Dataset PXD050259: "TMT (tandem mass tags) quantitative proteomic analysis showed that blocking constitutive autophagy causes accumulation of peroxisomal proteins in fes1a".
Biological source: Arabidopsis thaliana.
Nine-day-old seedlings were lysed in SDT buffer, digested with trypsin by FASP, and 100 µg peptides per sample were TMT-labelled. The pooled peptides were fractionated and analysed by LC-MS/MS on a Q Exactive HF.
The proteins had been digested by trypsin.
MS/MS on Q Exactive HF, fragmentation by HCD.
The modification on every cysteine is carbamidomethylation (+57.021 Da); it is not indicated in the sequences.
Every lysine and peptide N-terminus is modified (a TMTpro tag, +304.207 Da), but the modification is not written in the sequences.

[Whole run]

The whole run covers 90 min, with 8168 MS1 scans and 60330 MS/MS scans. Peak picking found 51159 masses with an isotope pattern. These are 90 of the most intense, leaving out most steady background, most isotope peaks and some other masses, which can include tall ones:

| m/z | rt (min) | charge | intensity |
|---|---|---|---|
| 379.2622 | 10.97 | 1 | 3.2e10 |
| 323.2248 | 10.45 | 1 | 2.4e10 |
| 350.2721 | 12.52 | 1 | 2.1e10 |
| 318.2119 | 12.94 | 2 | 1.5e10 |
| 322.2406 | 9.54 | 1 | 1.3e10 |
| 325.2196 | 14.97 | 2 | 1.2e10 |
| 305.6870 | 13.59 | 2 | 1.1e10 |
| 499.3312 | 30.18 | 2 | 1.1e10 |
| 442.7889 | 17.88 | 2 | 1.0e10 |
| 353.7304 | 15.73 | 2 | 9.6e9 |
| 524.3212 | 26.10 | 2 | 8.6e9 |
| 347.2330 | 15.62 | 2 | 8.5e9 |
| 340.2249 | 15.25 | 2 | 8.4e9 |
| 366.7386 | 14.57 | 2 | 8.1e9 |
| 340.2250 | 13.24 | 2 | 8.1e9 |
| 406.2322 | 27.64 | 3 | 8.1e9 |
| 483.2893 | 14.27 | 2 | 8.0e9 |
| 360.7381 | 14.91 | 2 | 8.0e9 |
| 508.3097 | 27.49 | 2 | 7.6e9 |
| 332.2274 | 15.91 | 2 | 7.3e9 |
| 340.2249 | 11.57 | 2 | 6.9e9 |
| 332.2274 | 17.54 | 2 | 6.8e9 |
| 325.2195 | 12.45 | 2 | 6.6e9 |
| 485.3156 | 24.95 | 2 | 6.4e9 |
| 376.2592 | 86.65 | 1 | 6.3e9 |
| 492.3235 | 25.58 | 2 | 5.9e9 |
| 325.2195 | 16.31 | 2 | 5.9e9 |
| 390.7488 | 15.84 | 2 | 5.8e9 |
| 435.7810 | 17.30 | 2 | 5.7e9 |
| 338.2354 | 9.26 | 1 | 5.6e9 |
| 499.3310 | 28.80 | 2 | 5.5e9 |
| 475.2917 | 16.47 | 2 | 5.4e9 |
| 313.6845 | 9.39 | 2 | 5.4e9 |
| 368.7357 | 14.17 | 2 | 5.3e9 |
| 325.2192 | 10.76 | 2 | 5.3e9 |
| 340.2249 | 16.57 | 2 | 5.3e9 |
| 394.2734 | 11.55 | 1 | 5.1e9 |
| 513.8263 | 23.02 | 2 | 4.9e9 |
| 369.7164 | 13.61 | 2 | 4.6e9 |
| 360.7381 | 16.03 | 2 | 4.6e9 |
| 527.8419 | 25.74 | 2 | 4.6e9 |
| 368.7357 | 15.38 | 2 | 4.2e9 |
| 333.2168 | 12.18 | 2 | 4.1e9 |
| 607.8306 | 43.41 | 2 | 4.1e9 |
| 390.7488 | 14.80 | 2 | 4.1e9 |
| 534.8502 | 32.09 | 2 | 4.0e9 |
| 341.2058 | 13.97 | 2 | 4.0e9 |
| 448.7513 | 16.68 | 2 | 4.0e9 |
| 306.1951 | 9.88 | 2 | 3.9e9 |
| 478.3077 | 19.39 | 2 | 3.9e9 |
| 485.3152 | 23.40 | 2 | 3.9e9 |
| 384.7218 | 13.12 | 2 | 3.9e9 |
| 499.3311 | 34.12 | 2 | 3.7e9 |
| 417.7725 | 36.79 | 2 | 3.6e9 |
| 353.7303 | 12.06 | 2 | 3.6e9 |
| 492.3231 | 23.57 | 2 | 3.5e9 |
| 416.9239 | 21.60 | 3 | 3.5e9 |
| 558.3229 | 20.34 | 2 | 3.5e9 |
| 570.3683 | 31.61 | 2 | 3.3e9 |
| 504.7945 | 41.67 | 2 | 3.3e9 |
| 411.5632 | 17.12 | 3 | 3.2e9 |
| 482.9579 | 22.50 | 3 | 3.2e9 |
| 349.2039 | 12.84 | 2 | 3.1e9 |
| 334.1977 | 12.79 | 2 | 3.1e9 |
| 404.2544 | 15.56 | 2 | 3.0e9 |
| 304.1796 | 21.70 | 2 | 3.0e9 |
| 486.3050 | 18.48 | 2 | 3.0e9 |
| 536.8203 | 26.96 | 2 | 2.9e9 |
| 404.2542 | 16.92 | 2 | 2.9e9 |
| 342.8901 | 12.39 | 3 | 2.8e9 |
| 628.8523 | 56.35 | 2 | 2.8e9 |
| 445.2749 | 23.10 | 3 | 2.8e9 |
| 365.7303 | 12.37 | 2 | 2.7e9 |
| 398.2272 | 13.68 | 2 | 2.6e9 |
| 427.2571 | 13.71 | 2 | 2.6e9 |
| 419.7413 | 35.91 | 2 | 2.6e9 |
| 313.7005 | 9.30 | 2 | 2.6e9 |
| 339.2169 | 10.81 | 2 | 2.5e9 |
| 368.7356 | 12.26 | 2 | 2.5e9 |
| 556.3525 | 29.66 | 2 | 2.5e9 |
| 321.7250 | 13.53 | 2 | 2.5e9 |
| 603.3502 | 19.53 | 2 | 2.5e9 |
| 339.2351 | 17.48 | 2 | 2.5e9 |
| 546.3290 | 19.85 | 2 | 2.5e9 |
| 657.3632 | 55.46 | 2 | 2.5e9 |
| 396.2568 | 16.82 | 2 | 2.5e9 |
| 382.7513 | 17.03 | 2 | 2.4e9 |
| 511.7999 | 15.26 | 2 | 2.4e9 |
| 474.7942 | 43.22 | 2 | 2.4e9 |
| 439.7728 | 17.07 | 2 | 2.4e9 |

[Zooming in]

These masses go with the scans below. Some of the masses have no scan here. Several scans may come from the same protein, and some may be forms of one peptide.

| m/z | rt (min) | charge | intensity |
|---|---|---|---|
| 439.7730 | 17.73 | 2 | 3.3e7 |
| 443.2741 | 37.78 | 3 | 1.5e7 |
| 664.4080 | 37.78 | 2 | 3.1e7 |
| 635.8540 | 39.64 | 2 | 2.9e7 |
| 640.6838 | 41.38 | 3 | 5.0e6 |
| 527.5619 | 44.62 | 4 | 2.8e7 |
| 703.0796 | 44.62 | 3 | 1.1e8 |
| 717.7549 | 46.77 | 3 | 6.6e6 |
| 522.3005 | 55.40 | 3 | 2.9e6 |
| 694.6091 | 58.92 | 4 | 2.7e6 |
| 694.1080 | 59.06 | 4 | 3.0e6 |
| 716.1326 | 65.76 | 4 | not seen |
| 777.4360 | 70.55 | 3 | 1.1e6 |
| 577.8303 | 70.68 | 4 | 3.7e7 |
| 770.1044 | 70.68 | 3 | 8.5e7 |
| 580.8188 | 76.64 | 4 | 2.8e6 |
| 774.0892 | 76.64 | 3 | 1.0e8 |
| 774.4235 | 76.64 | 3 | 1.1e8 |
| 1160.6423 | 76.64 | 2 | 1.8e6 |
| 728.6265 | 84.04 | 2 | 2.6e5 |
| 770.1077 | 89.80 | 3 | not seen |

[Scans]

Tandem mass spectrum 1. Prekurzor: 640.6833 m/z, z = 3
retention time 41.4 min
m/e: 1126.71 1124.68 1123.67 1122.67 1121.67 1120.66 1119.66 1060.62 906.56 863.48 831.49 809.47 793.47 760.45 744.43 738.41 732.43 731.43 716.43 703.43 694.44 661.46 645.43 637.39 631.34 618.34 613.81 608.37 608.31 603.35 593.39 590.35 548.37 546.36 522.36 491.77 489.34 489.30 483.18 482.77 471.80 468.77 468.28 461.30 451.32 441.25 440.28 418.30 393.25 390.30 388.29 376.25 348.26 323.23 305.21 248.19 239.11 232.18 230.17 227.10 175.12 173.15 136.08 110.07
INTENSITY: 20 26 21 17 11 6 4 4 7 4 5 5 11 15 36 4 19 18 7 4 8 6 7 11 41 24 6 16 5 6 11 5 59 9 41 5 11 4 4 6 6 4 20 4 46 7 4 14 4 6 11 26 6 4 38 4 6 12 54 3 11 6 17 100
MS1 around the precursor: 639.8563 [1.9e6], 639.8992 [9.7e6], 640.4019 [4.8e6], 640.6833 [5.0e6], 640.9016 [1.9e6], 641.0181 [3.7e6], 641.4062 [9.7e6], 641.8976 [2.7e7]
Ranked matches: {"YYIHTEDTAAK": 0.99}
Source protein: Alkaline ceramidase (ACER, Q94IB9)
Ions assigned: {"451.32": "y1", "522.36": "y2", "593.39": "y3", "694.44": "y4", "809.47": "y5", "468.28": "b1", "631.34": "b2", "744.43": "b3", "441.25": "b4^2", "491.77": "b5^2", "613.81": "b7^2", "863.48": "b4-H2O", "482.77": "b5-H2O^2", "440.28": "a1", "603.35": "a2", "716.43": "a3", "483.18": "HTED internal", "110.07": "imm H", "136.08": "imm Y", "305.21": "cleaved tag"}

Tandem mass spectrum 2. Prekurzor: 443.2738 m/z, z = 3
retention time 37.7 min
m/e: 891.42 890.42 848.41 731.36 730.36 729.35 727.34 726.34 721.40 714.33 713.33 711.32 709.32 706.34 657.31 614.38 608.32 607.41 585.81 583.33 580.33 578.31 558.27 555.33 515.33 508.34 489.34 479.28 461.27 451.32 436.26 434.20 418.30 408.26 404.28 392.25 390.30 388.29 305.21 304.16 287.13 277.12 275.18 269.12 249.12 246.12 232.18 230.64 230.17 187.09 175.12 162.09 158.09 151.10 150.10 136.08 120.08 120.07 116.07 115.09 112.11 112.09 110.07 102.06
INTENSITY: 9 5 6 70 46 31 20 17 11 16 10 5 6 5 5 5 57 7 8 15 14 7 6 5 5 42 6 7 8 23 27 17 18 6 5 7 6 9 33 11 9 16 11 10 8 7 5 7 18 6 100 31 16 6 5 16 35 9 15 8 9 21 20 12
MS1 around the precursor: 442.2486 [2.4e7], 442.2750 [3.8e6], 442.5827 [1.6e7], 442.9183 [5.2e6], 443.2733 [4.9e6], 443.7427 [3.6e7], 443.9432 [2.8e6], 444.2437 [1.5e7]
Ranked matches: {"SSEIVGK": 0.99}
Source protein: F14D16.29 (Q9LMB4)
Ions assigned: {"451.32": "y1", "508.34": "y2", "607.41": "y3", "392.25": "b1", "479.28": "b2", "608.32": "b3", "721.40": "b4", "461.27": "b2-H2O", "580.33": "a3", "102.06": "imm E", "305.21": "cleaved tag"}

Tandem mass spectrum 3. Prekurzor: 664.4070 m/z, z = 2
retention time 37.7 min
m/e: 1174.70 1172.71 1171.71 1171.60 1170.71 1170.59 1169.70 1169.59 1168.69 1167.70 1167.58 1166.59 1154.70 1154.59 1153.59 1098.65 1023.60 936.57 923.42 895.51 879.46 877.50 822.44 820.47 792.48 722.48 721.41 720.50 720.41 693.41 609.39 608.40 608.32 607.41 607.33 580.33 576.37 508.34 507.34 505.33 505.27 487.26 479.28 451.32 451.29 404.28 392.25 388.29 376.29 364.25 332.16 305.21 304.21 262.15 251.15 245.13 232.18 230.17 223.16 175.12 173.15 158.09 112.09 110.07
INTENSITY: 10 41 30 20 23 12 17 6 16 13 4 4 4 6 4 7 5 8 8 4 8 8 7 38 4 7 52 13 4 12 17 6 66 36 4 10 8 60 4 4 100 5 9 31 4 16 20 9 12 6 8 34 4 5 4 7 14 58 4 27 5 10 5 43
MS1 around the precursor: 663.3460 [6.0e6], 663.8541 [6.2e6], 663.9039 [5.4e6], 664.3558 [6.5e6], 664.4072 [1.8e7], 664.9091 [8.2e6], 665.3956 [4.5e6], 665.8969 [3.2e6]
Same neutral mass as scan 2, in a different charge state and at about the same time. Recurring here: that scan's b1, b2, b3, b4, y1, y2 and y3.
Ranked matches: {"SSEIVGK": 0.99}
Source protein: F14D16.29 (Q9LMB4)
Ions assigned: {"451.32": "y1", "508.34": "y2", "607.41": "y3", "720.50": "y4", "936.57": "y6", "392.25": "b1", "479.28": "b2", "608.32": "b3", "721.41": "b4", "820.47": "b5", "877.50": "b6", "364.25": "a1", "451.29": "a2", "580.33": "a3", "693.41": "a4", "792.48": "a5", "305.21": "cleaved tag"}

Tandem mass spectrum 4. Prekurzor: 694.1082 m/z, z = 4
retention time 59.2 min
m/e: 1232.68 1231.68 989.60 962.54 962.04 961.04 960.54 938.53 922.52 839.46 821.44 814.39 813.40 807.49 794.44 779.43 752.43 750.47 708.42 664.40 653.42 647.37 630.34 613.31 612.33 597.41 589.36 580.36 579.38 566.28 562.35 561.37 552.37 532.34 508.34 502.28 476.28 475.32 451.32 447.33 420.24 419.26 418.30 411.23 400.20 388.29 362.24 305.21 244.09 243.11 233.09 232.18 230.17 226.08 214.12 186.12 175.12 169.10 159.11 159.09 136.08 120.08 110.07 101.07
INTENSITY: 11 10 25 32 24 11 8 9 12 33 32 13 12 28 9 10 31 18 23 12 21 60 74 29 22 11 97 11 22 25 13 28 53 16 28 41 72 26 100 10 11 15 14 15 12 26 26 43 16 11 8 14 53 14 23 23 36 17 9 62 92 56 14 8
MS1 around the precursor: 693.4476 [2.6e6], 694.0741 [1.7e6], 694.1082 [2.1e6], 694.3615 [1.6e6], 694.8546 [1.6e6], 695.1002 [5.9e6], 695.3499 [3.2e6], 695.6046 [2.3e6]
Ranked matches: {"GNIYSVNEGNAQNWDGPTTK": 0.99}
Source protein: Fructose-1,6-bisphosphatase, cytosolic (CYFBP, Q9MA79)
Ions assigned: {"451.32": "y1", "552.37": "y2", "653.42": "y3", "750.47": "y4", "807.49": "y5", "922.52": "y6", "362.24": "b1", "476.28": "b2", "589.36": "b3", "752.43": "b4", "839.46": "b5", "938.53": "b6", "821.44": "b5-H2O", "561.37": "a3", "186.12": "VN-CO internal", "214.12": "VN internal", "226.08": "NE-H2O internal", "243.11": "QN internal", "244.09": "NE internal", "101.07": "imm Q", "136.08": "imm Y", "159.09": "imm W", "305.21": "cleaved tag"}

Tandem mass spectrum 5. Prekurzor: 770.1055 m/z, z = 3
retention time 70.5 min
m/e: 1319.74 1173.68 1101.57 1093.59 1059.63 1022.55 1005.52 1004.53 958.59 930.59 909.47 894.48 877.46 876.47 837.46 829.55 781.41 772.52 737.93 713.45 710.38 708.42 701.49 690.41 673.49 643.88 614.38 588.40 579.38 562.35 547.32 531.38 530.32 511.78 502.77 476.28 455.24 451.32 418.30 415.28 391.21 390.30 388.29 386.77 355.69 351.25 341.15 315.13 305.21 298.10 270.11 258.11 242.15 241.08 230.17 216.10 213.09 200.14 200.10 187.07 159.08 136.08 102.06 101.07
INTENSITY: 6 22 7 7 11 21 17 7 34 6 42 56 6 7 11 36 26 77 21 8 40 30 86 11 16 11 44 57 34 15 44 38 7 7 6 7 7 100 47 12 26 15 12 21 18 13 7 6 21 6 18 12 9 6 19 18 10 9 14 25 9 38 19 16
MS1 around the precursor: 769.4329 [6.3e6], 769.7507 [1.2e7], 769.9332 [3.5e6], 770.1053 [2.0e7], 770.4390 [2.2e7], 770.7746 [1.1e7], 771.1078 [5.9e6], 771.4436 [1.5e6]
Ranked matches: {"LIGLAGETNIQGEEQK": 0.99}
Source protein: Fructose-1,6-bisphosphatase, cytosolic (CYFBP, Q9MA79)
Ions assigned: {"451.32": "y1", "579.38": "y2", "708.42": "y3", "837.46": "y4", "894.48": "y5", "1022.55": "y6", "418.30": "b1", "531.38": "b2", "588.40": "b3", "701.49": "b4", "772.52": "b5", "829.55": "b6", "958.59": "b7", "1059.63": "b8", "1173.68": "b9", "562.35": "y2-NH3", "690.41": "y3-H2O", "876.47": "y5-H2O", "877.46": "y5-NH3", "1004.53": "y6-H2O", "1005.52": "y6-NH3", "502.77": "y6-H2O^2", "390.30": "a1", "673.49": "a4", "930.59": "a7", "159.08": "GE-CO internal", "187.07": "GE internal", "216.10": "TN internal", "242.15": "IQ internal", "258.11": "EQ internal", "315.13": "QGE internal", "101.07": "imm Q", "102.06": "imm E", "305.21": "cleaved tag"}

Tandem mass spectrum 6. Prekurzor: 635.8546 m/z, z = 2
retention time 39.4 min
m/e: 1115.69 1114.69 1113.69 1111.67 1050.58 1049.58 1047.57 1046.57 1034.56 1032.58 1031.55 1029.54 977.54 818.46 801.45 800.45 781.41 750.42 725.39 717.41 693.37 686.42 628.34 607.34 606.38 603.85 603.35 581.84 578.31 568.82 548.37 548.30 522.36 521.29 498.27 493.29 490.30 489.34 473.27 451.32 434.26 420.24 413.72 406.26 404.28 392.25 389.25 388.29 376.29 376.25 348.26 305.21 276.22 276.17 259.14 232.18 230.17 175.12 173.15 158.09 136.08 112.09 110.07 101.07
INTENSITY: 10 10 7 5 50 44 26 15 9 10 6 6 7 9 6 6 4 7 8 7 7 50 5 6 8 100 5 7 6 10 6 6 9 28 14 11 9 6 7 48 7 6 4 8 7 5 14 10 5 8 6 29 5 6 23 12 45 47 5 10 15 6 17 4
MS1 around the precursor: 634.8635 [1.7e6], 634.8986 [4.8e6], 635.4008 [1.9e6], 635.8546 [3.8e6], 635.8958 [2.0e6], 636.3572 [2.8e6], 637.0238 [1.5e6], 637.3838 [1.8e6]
Ranked matches: {"TDLM(ox)TITR": 0.99}
Source protein: Fructose-1,6-bisphosphatase, cytosolic (CYFBP, Q9MA79)
Ions assigned: {"175.12": "y1", "276.17": "y2", "389.25": "y3", "490.30": "y4", "750.42": "y6", "406.26": "b1", "521.29": "b2", "781.41": "b4", "158.09": "y1-NH3", "259.14": "y2-NH3", "473.27": "y4-NH3", "686.42": "y6-CH4SO", "801.45": "y7-CH4SO", "717.41": "b4-CH4SO", "818.46": "b5-CH4SO", "977.54": "b6-H2O", "493.29": "a2", "606.38": "a3", "603.85": "precursor-CH4SO^2", "112.09": "imm R-NH3", "305.21": "cleaved tag"}

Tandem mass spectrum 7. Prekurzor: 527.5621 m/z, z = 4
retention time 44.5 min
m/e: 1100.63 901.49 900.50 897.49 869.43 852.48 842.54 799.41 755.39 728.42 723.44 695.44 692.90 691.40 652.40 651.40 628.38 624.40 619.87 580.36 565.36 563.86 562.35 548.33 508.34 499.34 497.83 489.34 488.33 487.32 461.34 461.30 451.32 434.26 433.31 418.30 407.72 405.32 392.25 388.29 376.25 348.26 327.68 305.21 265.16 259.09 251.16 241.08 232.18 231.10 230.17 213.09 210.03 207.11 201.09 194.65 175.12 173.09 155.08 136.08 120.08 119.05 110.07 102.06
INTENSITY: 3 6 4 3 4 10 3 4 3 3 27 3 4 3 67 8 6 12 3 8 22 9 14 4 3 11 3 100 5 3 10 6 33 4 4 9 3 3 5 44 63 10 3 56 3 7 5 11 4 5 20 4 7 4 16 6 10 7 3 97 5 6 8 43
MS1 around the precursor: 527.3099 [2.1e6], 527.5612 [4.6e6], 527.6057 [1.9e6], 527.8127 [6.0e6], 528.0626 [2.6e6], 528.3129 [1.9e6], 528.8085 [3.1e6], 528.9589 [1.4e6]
Ranked matches: {"ALYAEEEKKN": 0.99}
Source protein: Fructose-1,6-bisphosphatase, cytosolic (CYFBP, Q9MA79)
Ions assigned: {"565.36": "y2", "499.34": "y3^2", "563.86": "y4^2", "628.38": "y5^2", "692.90": "y6^2", "728.42": "y7^2", "376.25": "b1", "489.34": "b2", "652.40": "b3", "723.44": "b4", "852.48": "b5", "548.33": "y2-NH3", "619.87": "y5-NH3^2", "348.26": "a1", "461.34": "a2", "624.40": "a3", "695.44": "a4", "173.09": "AE-CO internal", "201.09": "AE internal", "231.10": "EE-CO internal", "241.08": "EE-H2O internal", "259.09": "EE internal", "562.35": "EK internal", "691.40": "EEK internal", "102.06": "imm E", "136.08": "imm Y", "305.21": "cleaved tag"}

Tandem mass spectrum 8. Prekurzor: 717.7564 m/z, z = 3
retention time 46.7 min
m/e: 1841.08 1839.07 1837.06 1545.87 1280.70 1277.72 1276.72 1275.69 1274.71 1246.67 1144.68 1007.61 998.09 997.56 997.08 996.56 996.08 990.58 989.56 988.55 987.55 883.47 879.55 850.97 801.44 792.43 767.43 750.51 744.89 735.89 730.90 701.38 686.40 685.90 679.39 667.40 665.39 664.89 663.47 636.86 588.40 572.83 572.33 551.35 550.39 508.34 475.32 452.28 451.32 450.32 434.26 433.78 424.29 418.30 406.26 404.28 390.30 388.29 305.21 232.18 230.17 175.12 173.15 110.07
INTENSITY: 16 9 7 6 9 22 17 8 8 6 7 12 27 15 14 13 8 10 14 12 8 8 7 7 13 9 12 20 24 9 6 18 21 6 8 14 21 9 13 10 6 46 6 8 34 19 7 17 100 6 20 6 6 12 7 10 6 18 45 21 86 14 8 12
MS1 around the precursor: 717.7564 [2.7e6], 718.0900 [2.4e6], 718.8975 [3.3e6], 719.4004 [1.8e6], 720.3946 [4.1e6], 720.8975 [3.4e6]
Ranked matches: {"EKYDQESLVK": 0.99}
Source protein: TatD related DNase (At3g52390, A0A654FF54)
Ions assigned: {"451.32": "y1", "550.39": "y2", "663.47": "y3", "750.51": "y4", "879.55": "y5", "1007.61": "y6", "434.26": "b1", "433.78": "b2^2", "572.83": "b4^2", "636.86": "b5^2", "701.38": "b6^2", "744.89": "b7^2", "801.44": "b8^2", "850.97": "b9^2", "990.58": "y6-NH3", "735.89": "b7-H2O^2", "792.43": "b8-H2O^2", "406.26": "a1", "305.21": "cleaved tag"}

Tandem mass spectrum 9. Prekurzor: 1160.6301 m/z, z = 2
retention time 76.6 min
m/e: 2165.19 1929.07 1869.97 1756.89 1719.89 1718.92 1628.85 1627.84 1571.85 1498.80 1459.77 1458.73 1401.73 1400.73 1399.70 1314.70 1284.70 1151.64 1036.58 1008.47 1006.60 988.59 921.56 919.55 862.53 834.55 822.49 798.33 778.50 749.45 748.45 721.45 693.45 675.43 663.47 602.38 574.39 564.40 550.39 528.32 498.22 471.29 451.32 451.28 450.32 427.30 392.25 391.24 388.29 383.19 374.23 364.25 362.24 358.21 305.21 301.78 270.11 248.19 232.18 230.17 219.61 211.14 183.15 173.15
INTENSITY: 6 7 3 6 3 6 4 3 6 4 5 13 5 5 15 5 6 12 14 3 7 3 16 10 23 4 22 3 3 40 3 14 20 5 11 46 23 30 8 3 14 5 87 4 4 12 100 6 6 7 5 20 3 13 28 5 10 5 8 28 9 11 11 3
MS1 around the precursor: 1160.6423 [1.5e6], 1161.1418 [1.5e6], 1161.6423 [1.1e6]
Ranked matches: {"SPIFLGSYDDVEEIK": 0.99}
Source protein: Fructose-1,6-bisphosphatase, cytosolic (CYFBP, Q9MA79)
Ions assigned: {"451.32": "y1", "564.40": "y2", "693.45": "y3", "822.49": "y4", "921.56": "y5", "1036.58": "y6", "1458.73": "y10", "392.25": "b1", "602.38": "b3", "749.45": "b4", "862.53": "b5", "919.55": "b6", "1399.70": "b10", "675.43": "y3-H2O", "471.29": "b2-H2O", "988.59": "b7-H2O", "364.25": "a1", "574.39": "a3", "721.45": "a4", "834.55": "a5", "183.15": "PI-CO internal", "211.14": "PI internal", "358.21": "PIF internal", "528.32": "PIFLG internal", "305.21": "cleaved tag"}

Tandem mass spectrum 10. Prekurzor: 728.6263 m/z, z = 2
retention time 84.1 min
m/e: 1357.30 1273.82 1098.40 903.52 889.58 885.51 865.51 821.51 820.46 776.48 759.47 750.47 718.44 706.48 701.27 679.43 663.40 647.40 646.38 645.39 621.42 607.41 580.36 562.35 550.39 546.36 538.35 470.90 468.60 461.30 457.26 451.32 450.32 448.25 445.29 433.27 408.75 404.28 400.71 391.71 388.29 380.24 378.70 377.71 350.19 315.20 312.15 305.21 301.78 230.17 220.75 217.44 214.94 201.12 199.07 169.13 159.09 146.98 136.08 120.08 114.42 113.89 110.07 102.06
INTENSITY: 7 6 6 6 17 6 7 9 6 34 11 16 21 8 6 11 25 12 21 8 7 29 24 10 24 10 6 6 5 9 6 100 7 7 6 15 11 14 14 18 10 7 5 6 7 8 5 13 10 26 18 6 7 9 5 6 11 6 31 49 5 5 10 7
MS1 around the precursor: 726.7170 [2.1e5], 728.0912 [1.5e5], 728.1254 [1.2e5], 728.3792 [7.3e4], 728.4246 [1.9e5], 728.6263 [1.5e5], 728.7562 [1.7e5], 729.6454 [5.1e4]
Ranked matches: no peptide assigned

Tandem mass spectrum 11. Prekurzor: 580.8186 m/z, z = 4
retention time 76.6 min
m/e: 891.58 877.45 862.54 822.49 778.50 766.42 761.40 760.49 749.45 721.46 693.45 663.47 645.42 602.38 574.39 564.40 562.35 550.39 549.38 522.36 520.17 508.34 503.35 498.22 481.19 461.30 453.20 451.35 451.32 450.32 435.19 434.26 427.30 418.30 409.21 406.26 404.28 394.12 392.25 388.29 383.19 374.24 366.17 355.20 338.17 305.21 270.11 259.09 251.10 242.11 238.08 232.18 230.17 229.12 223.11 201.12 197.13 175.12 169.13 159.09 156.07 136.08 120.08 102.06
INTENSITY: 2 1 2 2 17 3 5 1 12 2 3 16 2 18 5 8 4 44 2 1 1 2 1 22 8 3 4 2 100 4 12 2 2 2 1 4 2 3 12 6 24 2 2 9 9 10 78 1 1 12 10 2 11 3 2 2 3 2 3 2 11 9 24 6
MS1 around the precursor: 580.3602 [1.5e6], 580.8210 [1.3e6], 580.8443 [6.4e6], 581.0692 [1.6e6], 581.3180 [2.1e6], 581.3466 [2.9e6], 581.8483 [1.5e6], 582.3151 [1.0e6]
The same neutral mass as scan 9, in a different charge state and at about the same time. Shared peaks include scan 9's b1, b3, b4, b5, y1, y2, y3 and y4.
Ranked matches: {"SPIFLGSYDDVEEIK": 0.99}
Source protein: Fructose-1,6-bisphosphatase, cytosolic (CYFBP, Q9MA79)
Ions assigned: {"451.32": "y1", "564.40": "y2", "693.45": "y3", "822.49": "y4", "392.25": "b1", "602.38": "b3", "749.45": "b4", "862.54": "b5", "461.30": "a2", "574.39": "a3", "721.46": "a4", "394.12": "YDD internal", "102.06": "imm E", "120.08": "imm F", "136.08": "imm Y", "305.21": "cleaved tag"}

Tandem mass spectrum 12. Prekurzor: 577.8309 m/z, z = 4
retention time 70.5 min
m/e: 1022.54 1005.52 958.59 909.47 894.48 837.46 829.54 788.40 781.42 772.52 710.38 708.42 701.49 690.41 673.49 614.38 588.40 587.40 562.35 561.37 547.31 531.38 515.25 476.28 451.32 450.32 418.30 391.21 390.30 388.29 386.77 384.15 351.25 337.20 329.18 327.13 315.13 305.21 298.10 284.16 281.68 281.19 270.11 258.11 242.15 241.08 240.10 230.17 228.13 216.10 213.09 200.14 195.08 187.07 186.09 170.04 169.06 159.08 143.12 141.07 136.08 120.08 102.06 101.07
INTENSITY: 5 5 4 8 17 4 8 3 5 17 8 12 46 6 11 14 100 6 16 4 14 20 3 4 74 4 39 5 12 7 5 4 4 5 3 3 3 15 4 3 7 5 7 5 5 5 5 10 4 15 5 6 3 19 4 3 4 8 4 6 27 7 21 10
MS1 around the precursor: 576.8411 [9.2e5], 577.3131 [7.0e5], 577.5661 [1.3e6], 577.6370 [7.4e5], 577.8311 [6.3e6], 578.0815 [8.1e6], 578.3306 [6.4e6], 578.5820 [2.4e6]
Same neutral mass as scan 5, at another charge and at about the same time. The peaks in common include scan 5's b5, b6, b7, y1, y3, y4, y5 and y6.
Ranked matches: {"LIGLAGETNIQGEEQK": 0.99}
Source protein: Fructose-1,6-bisphosphatase, cytosolic (CYFBP, Q9MA79)
Ions assigned: {"451.32": "y1", "708.42": "y3", "837.46": "y4", "894.48": "y5", "1022.54": "y6", "418.30": "b1", "531.38": "b2", "588.40": "b3", "701.49": "b4", "772.52": "b5", "829.54": "b6", "958.59": "b7", "561.37": "y2-H2O", "562.35": "y2-NH3", "281.68": "y2-NH3^2", "690.41": "y3-H2O", "1005.52": "y6-NH3", "390.30": "a1", "673.49": "a4", "159.08": "GE-CO internal", "169.06": "GE-H2O internal", "186.09": "QG internal", "187.07": "GE internal", "200.14": "NI-CO internal", "216.10": "TN internal", "228.13": "NI internal", "240.10": "EQ-H2O internal", "242.15": "IQ internal", "258.11": "EQ internal", "315.13": "QGE internal", "329.18": "TNI internal", "101.07": "imm Q", "102.06": "imm E", "305.21": "cleaved tag"}
Likely co-fragmented peptide: GNAYAQIAIGTDDVYK (4+, m/z 577.57): b2 476.28, b3 547.31, y2 614.38, b4 710.38, b5 781.42, b6 909.47

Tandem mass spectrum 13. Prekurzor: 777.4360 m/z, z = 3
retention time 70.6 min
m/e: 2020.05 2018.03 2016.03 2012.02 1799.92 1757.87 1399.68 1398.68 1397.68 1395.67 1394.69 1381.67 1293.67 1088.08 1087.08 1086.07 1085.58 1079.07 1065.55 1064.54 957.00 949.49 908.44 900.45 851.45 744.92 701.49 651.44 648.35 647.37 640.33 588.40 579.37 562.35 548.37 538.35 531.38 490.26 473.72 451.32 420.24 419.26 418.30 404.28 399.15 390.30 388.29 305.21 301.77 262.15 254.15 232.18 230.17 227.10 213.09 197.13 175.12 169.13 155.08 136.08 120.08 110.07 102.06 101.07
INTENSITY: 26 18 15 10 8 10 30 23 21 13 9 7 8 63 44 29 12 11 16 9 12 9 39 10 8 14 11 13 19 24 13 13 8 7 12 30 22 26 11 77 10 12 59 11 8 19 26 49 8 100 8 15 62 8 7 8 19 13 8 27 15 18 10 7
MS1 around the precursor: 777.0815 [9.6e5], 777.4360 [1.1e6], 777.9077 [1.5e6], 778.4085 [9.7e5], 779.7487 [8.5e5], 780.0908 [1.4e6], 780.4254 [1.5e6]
Ranked matches: {"LIGLAGETNIQGEEQK and a sodium ion in place of a proton (+21.982 Da), position not fixed by the fragments": 0.40, "something else": 0.60}
Source protein: Fructose-1,6-bisphosphatase, cytosolic (CYFBP, Q9MA79), if the peptide is right
Ions assigned: {"451.32": "y1", "579.37": "y2", "900.45": "y14^2", "957.00": "y15^2", "418.30": "b1", "531.38": "b2", "588.40": "b3", "701.49": "b4", "562.35": "y2-NH3", "390.30": "a1", "101.07": "imm Q", "102.06": "imm E", "305.21": "cleaved tag"}

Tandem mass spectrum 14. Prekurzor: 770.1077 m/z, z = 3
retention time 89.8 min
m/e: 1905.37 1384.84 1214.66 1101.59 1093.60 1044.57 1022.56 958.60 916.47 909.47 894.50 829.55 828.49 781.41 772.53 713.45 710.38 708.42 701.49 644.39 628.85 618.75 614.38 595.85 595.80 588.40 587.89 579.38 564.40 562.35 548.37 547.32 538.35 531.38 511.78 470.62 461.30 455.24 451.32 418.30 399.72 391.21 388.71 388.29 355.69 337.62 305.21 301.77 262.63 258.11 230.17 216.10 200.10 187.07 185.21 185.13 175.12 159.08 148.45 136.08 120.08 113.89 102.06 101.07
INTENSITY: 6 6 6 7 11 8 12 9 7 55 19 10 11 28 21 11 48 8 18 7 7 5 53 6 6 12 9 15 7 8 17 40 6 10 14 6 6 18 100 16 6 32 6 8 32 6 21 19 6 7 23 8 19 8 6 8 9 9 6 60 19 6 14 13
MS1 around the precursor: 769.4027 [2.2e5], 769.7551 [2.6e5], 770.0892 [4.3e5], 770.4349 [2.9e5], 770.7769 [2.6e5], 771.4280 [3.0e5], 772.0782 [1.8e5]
The same precursor as scan 5, but 19 min later. The peaks in common include that scan's b5, b6, b7, y1, y2, y3, y5 and y6.
Ranked matches: {"LIGLAGETNIQGEEQK": 0.99}
Source protein: Fructose-1,6-bisphosphatase, cytosolic (CYFBP, Q9MA79)
Ions assigned: {"451.32": "y1", "579.38": "y2", "708.42": "y3", "894.50": "y5", "1022.56": "y6", "511.78": "y6^2", "418.30": "b1", "531.38": "b2", "588.40": "b3", "701.49": "b4", "772.53": "b5", "829.55": "b6", "958.60": "b7", "562.35": "y2-NH3", "258.11": "AGE internal", "101.07": "imm Q", "102.06": "imm E", "305.21": "cleaved tag"}
Likely co-fragmented peptide: GNAYAQIAIGTDDVYK (3+, m/z 769.76): b3 547.32, y2 614.38, b4 710.38, y3 713.45, b5 781.41, b6 909.47, b8 1093.60, y8 1214.66

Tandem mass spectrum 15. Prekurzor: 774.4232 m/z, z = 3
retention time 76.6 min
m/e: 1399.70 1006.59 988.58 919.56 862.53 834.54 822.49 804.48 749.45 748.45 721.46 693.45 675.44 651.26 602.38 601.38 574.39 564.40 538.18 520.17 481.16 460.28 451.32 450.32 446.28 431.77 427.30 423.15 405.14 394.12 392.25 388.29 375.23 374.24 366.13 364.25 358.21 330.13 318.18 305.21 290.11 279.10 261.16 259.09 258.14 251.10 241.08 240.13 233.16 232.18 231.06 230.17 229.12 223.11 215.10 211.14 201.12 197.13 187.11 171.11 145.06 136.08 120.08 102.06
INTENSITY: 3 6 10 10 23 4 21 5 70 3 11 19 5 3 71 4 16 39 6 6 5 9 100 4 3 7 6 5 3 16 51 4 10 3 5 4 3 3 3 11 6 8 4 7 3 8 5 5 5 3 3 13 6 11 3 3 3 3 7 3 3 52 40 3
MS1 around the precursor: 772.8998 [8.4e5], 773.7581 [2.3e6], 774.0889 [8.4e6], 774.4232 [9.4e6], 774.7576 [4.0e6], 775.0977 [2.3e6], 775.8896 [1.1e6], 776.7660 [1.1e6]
Ranked matches: {"SPIFLGSYDDVEEIK as its M+1 isotope": 0.99}
Source protein: Fructose-1,6-bisphosphatase, cytosolic (CYFBP, Q9MA79)
Ions assigned: {"451.32": "y1", "564.40": "y2", "693.45": "y3", "822.49": "y4", "392.25": "b1", "602.38": "b3", "749.45": "b4", "862.53": "b5", "919.56": "b6", "1006.59": "b7", "1399.70": "b10", "675.44": "y3-H2O", "804.48": "y4-H2O", "988.58": "b7-H2O", "364.25": "a1", "574.39": "a3", "721.46": "a4", "834.54": "a5", "145.06": "GS internal", "171.11": "LG internal", "187.11": "DV-CO internal", "201.12": "VE-CO internal", "211.14": "PI internal", "215.10": "DV internal", "223.11": "SY-CO internal", "229.12": "VE internal", "231.06": "DD internal", "233.16": "IF-CO internal", "240.13": "LGS-H2O internal", "241.08": "EE-H2O internal", "251.10": "SY internal", "258.14": "LGS internal", "259.09": "EE internal", "261.16": "IF internal", "279.10": "YD internal", "318.18": "FLG internal", "330.13": "DDV internal", "358.21": "PIF internal", "366.13": "SYD internal", "394.12": "YDD internal", "423.15": "GSYD internal", "481.16": "SYDD internal", "102.06": "imm E", "120.08": "imm F", "136.08": "imm Y", "305.21": "cleaved tag"}

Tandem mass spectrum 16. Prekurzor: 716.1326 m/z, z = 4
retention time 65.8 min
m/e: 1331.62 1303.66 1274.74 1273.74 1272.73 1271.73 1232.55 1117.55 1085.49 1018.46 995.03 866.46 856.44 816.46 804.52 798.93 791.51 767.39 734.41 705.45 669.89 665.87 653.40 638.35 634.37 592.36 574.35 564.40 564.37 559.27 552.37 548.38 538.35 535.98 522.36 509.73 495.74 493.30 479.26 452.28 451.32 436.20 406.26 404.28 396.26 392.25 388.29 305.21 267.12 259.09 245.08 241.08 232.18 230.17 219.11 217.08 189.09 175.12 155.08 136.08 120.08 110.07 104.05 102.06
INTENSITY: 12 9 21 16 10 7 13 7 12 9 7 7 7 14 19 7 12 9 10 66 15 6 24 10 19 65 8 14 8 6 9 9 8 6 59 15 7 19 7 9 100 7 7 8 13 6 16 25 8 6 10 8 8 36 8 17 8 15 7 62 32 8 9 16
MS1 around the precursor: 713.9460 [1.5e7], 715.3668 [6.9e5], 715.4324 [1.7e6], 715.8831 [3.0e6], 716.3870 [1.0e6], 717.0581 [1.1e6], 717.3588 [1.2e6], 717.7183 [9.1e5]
Ranked matches: {"TSVLVSEEDEEATFVEPSKR as its M+1 isotope": 0.99}
Source protein: Fructose-1,6-bisphosphatase, cytosolic (CYFBP, Q9MA79)
Ions assigned: {"175.12": "y1", "791.51": "y4", "396.26": "y4^2", "634.37": "y8^2", "669.89": "y9^2", "734.41": "y10^2", "798.93": "y11^2", "856.44": "y12^2", "406.26": "b1", "493.30": "b2", "592.36": "b3", "705.45": "b4", "804.52": "b5", "574.35": "b3-H2O", "564.37": "a3", "102.06": "imm E", "120.08": "imm F", "305.21": "cleaved tag"}

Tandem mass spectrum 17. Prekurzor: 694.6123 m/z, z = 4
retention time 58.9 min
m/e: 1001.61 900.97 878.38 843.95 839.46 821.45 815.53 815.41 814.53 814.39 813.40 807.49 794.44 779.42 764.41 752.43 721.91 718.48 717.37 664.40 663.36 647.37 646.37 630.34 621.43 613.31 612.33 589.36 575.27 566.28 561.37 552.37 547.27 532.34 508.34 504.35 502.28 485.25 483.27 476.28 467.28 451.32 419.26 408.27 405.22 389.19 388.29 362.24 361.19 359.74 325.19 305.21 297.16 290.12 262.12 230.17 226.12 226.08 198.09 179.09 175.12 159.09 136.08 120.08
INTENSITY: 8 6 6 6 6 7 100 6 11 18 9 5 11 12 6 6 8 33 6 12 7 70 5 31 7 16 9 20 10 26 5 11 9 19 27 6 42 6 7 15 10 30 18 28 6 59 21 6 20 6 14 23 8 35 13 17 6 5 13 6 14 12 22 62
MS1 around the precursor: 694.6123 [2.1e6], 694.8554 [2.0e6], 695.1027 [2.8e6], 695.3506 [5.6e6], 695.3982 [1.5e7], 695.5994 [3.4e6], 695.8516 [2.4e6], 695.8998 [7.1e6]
Ranked matches: {"GNIYSVNEGNAQNWDGPTTK as its M+2 isotope": 0.80, "something else": 0.20}
Source protein: Fructose-1,6-bisphosphatase, cytosolic (CYFBP, Q9MA79), if the peptide is right
Ions assigned: {"451.32": "y1", "552.37": "y2", "807.49": "y5", "362.24": "b1", "476.28": "b2", "589.36": "b3", "752.43": "b4", "839.46": "b5", "821.45": "b5-H2O", "561.37": "a3", "136.08": "imm Y", "159.09": "imm W", "305.21": "cleaved tag"}

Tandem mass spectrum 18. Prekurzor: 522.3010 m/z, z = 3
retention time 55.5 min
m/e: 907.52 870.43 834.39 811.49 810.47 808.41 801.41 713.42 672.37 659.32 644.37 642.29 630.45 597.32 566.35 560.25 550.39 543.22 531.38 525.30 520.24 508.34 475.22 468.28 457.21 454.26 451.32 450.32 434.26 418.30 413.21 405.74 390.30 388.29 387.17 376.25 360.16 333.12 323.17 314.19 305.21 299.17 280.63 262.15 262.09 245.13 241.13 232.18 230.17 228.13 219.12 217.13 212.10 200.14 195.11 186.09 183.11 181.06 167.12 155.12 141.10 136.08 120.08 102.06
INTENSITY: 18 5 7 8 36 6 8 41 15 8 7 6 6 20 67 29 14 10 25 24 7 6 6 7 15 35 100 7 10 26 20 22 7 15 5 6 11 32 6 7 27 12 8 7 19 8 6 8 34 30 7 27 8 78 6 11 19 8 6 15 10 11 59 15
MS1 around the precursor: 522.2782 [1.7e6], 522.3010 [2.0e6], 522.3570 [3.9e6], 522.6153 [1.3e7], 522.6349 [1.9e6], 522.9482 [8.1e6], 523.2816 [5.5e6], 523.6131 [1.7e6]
Ranked matches: {"IIVTGGSLEESR": 0.90}
Source protein: TatD related DNase (At3g52390, A0A654FF54)
Ions assigned: {"262.15": "y2", "520.24": "y4", "834.39": "y8", "418.30": "b1", "531.38": "b2", "630.45": "b3", "390.30": "a1", "102.06": "imm E", "305.21": "cleaved tag"}

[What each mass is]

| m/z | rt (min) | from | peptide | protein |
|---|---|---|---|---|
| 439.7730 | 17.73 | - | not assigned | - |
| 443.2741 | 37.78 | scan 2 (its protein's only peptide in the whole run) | SSEIVGK | F14D16.29 (Q9LMB4) (rests on one peptide) |
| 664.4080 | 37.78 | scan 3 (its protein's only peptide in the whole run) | SSEIVGK | F14D16.29 (Q9LMB4) (rests on one peptide) |
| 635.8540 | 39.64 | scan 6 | TDLM(ox)TITR | CYFBP |
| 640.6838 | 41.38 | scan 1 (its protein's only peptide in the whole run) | YYIHTEDTAAK | ACER (rests on one peptide) |
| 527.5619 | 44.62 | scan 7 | ALYAEEEKKN | CYFBP |
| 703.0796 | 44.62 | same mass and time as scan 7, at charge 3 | ALYAEEEKKN | CYFBP |
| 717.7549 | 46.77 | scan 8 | EKYDQESLVK | TatD related DNase (A0A654FF54) |
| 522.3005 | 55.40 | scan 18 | IIVTGGSLEESR | TatD related DNase (A0A654FF54) |
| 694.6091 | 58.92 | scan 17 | GNIYSVNEGNAQNWDGPTTK as its M+2 isotope (uncertain) | CYFBP, if the peptide is right |
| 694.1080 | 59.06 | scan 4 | GNIYSVNEGNAQNWDGPTTK | CYFBP |
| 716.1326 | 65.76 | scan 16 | TSVLVSEEDEEATFVEPSKR as its M+1 isotope | CYFBP |
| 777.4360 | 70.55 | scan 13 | LIGLAGETNIQGEEQK plus a sodium ion in place of a proton (+21.982 Da), site not determined (only a guess) | CYFBP, if the peptide is right |
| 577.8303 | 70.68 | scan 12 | LIGLAGETNIQGEEQK | CYFBP |
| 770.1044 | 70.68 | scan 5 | LIGLAGETNIQGEEQK | CYFBP |
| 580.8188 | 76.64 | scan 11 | SPIFLGSYDDVEEIK | CYFBP |
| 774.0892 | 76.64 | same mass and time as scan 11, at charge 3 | SPIFLGSYDDVEEIK | CYFBP |
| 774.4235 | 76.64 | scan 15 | SPIFLGSYDDVEEIK as its M+1 isotope | CYFBP |
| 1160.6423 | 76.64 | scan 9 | SPIFLGSYDDVEEIK | CYFBP |
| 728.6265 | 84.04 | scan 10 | not assigned | - |
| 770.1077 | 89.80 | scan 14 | LIGLAGETNIQGEEQK | CYFBP |

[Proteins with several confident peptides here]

- Scans 4, 5, 6, 7, 9, 11, 12, 14, 15 and 16: 6 peptides of Fructose-1,6-bisphosphatase, cytosolic (CYFBP, Q9MA79). These scans cover residues 10-17, 59-74, 94-113, 209-228 and 317-341 of its 341 residues. Scans 13 and 17 may belong here too.
- Scans 8 and 18: 2 peptides of TatD related DNase (At3g52390, A0A654FF54). These scans cover residues 50-61 and 255-264 of its 323 residues.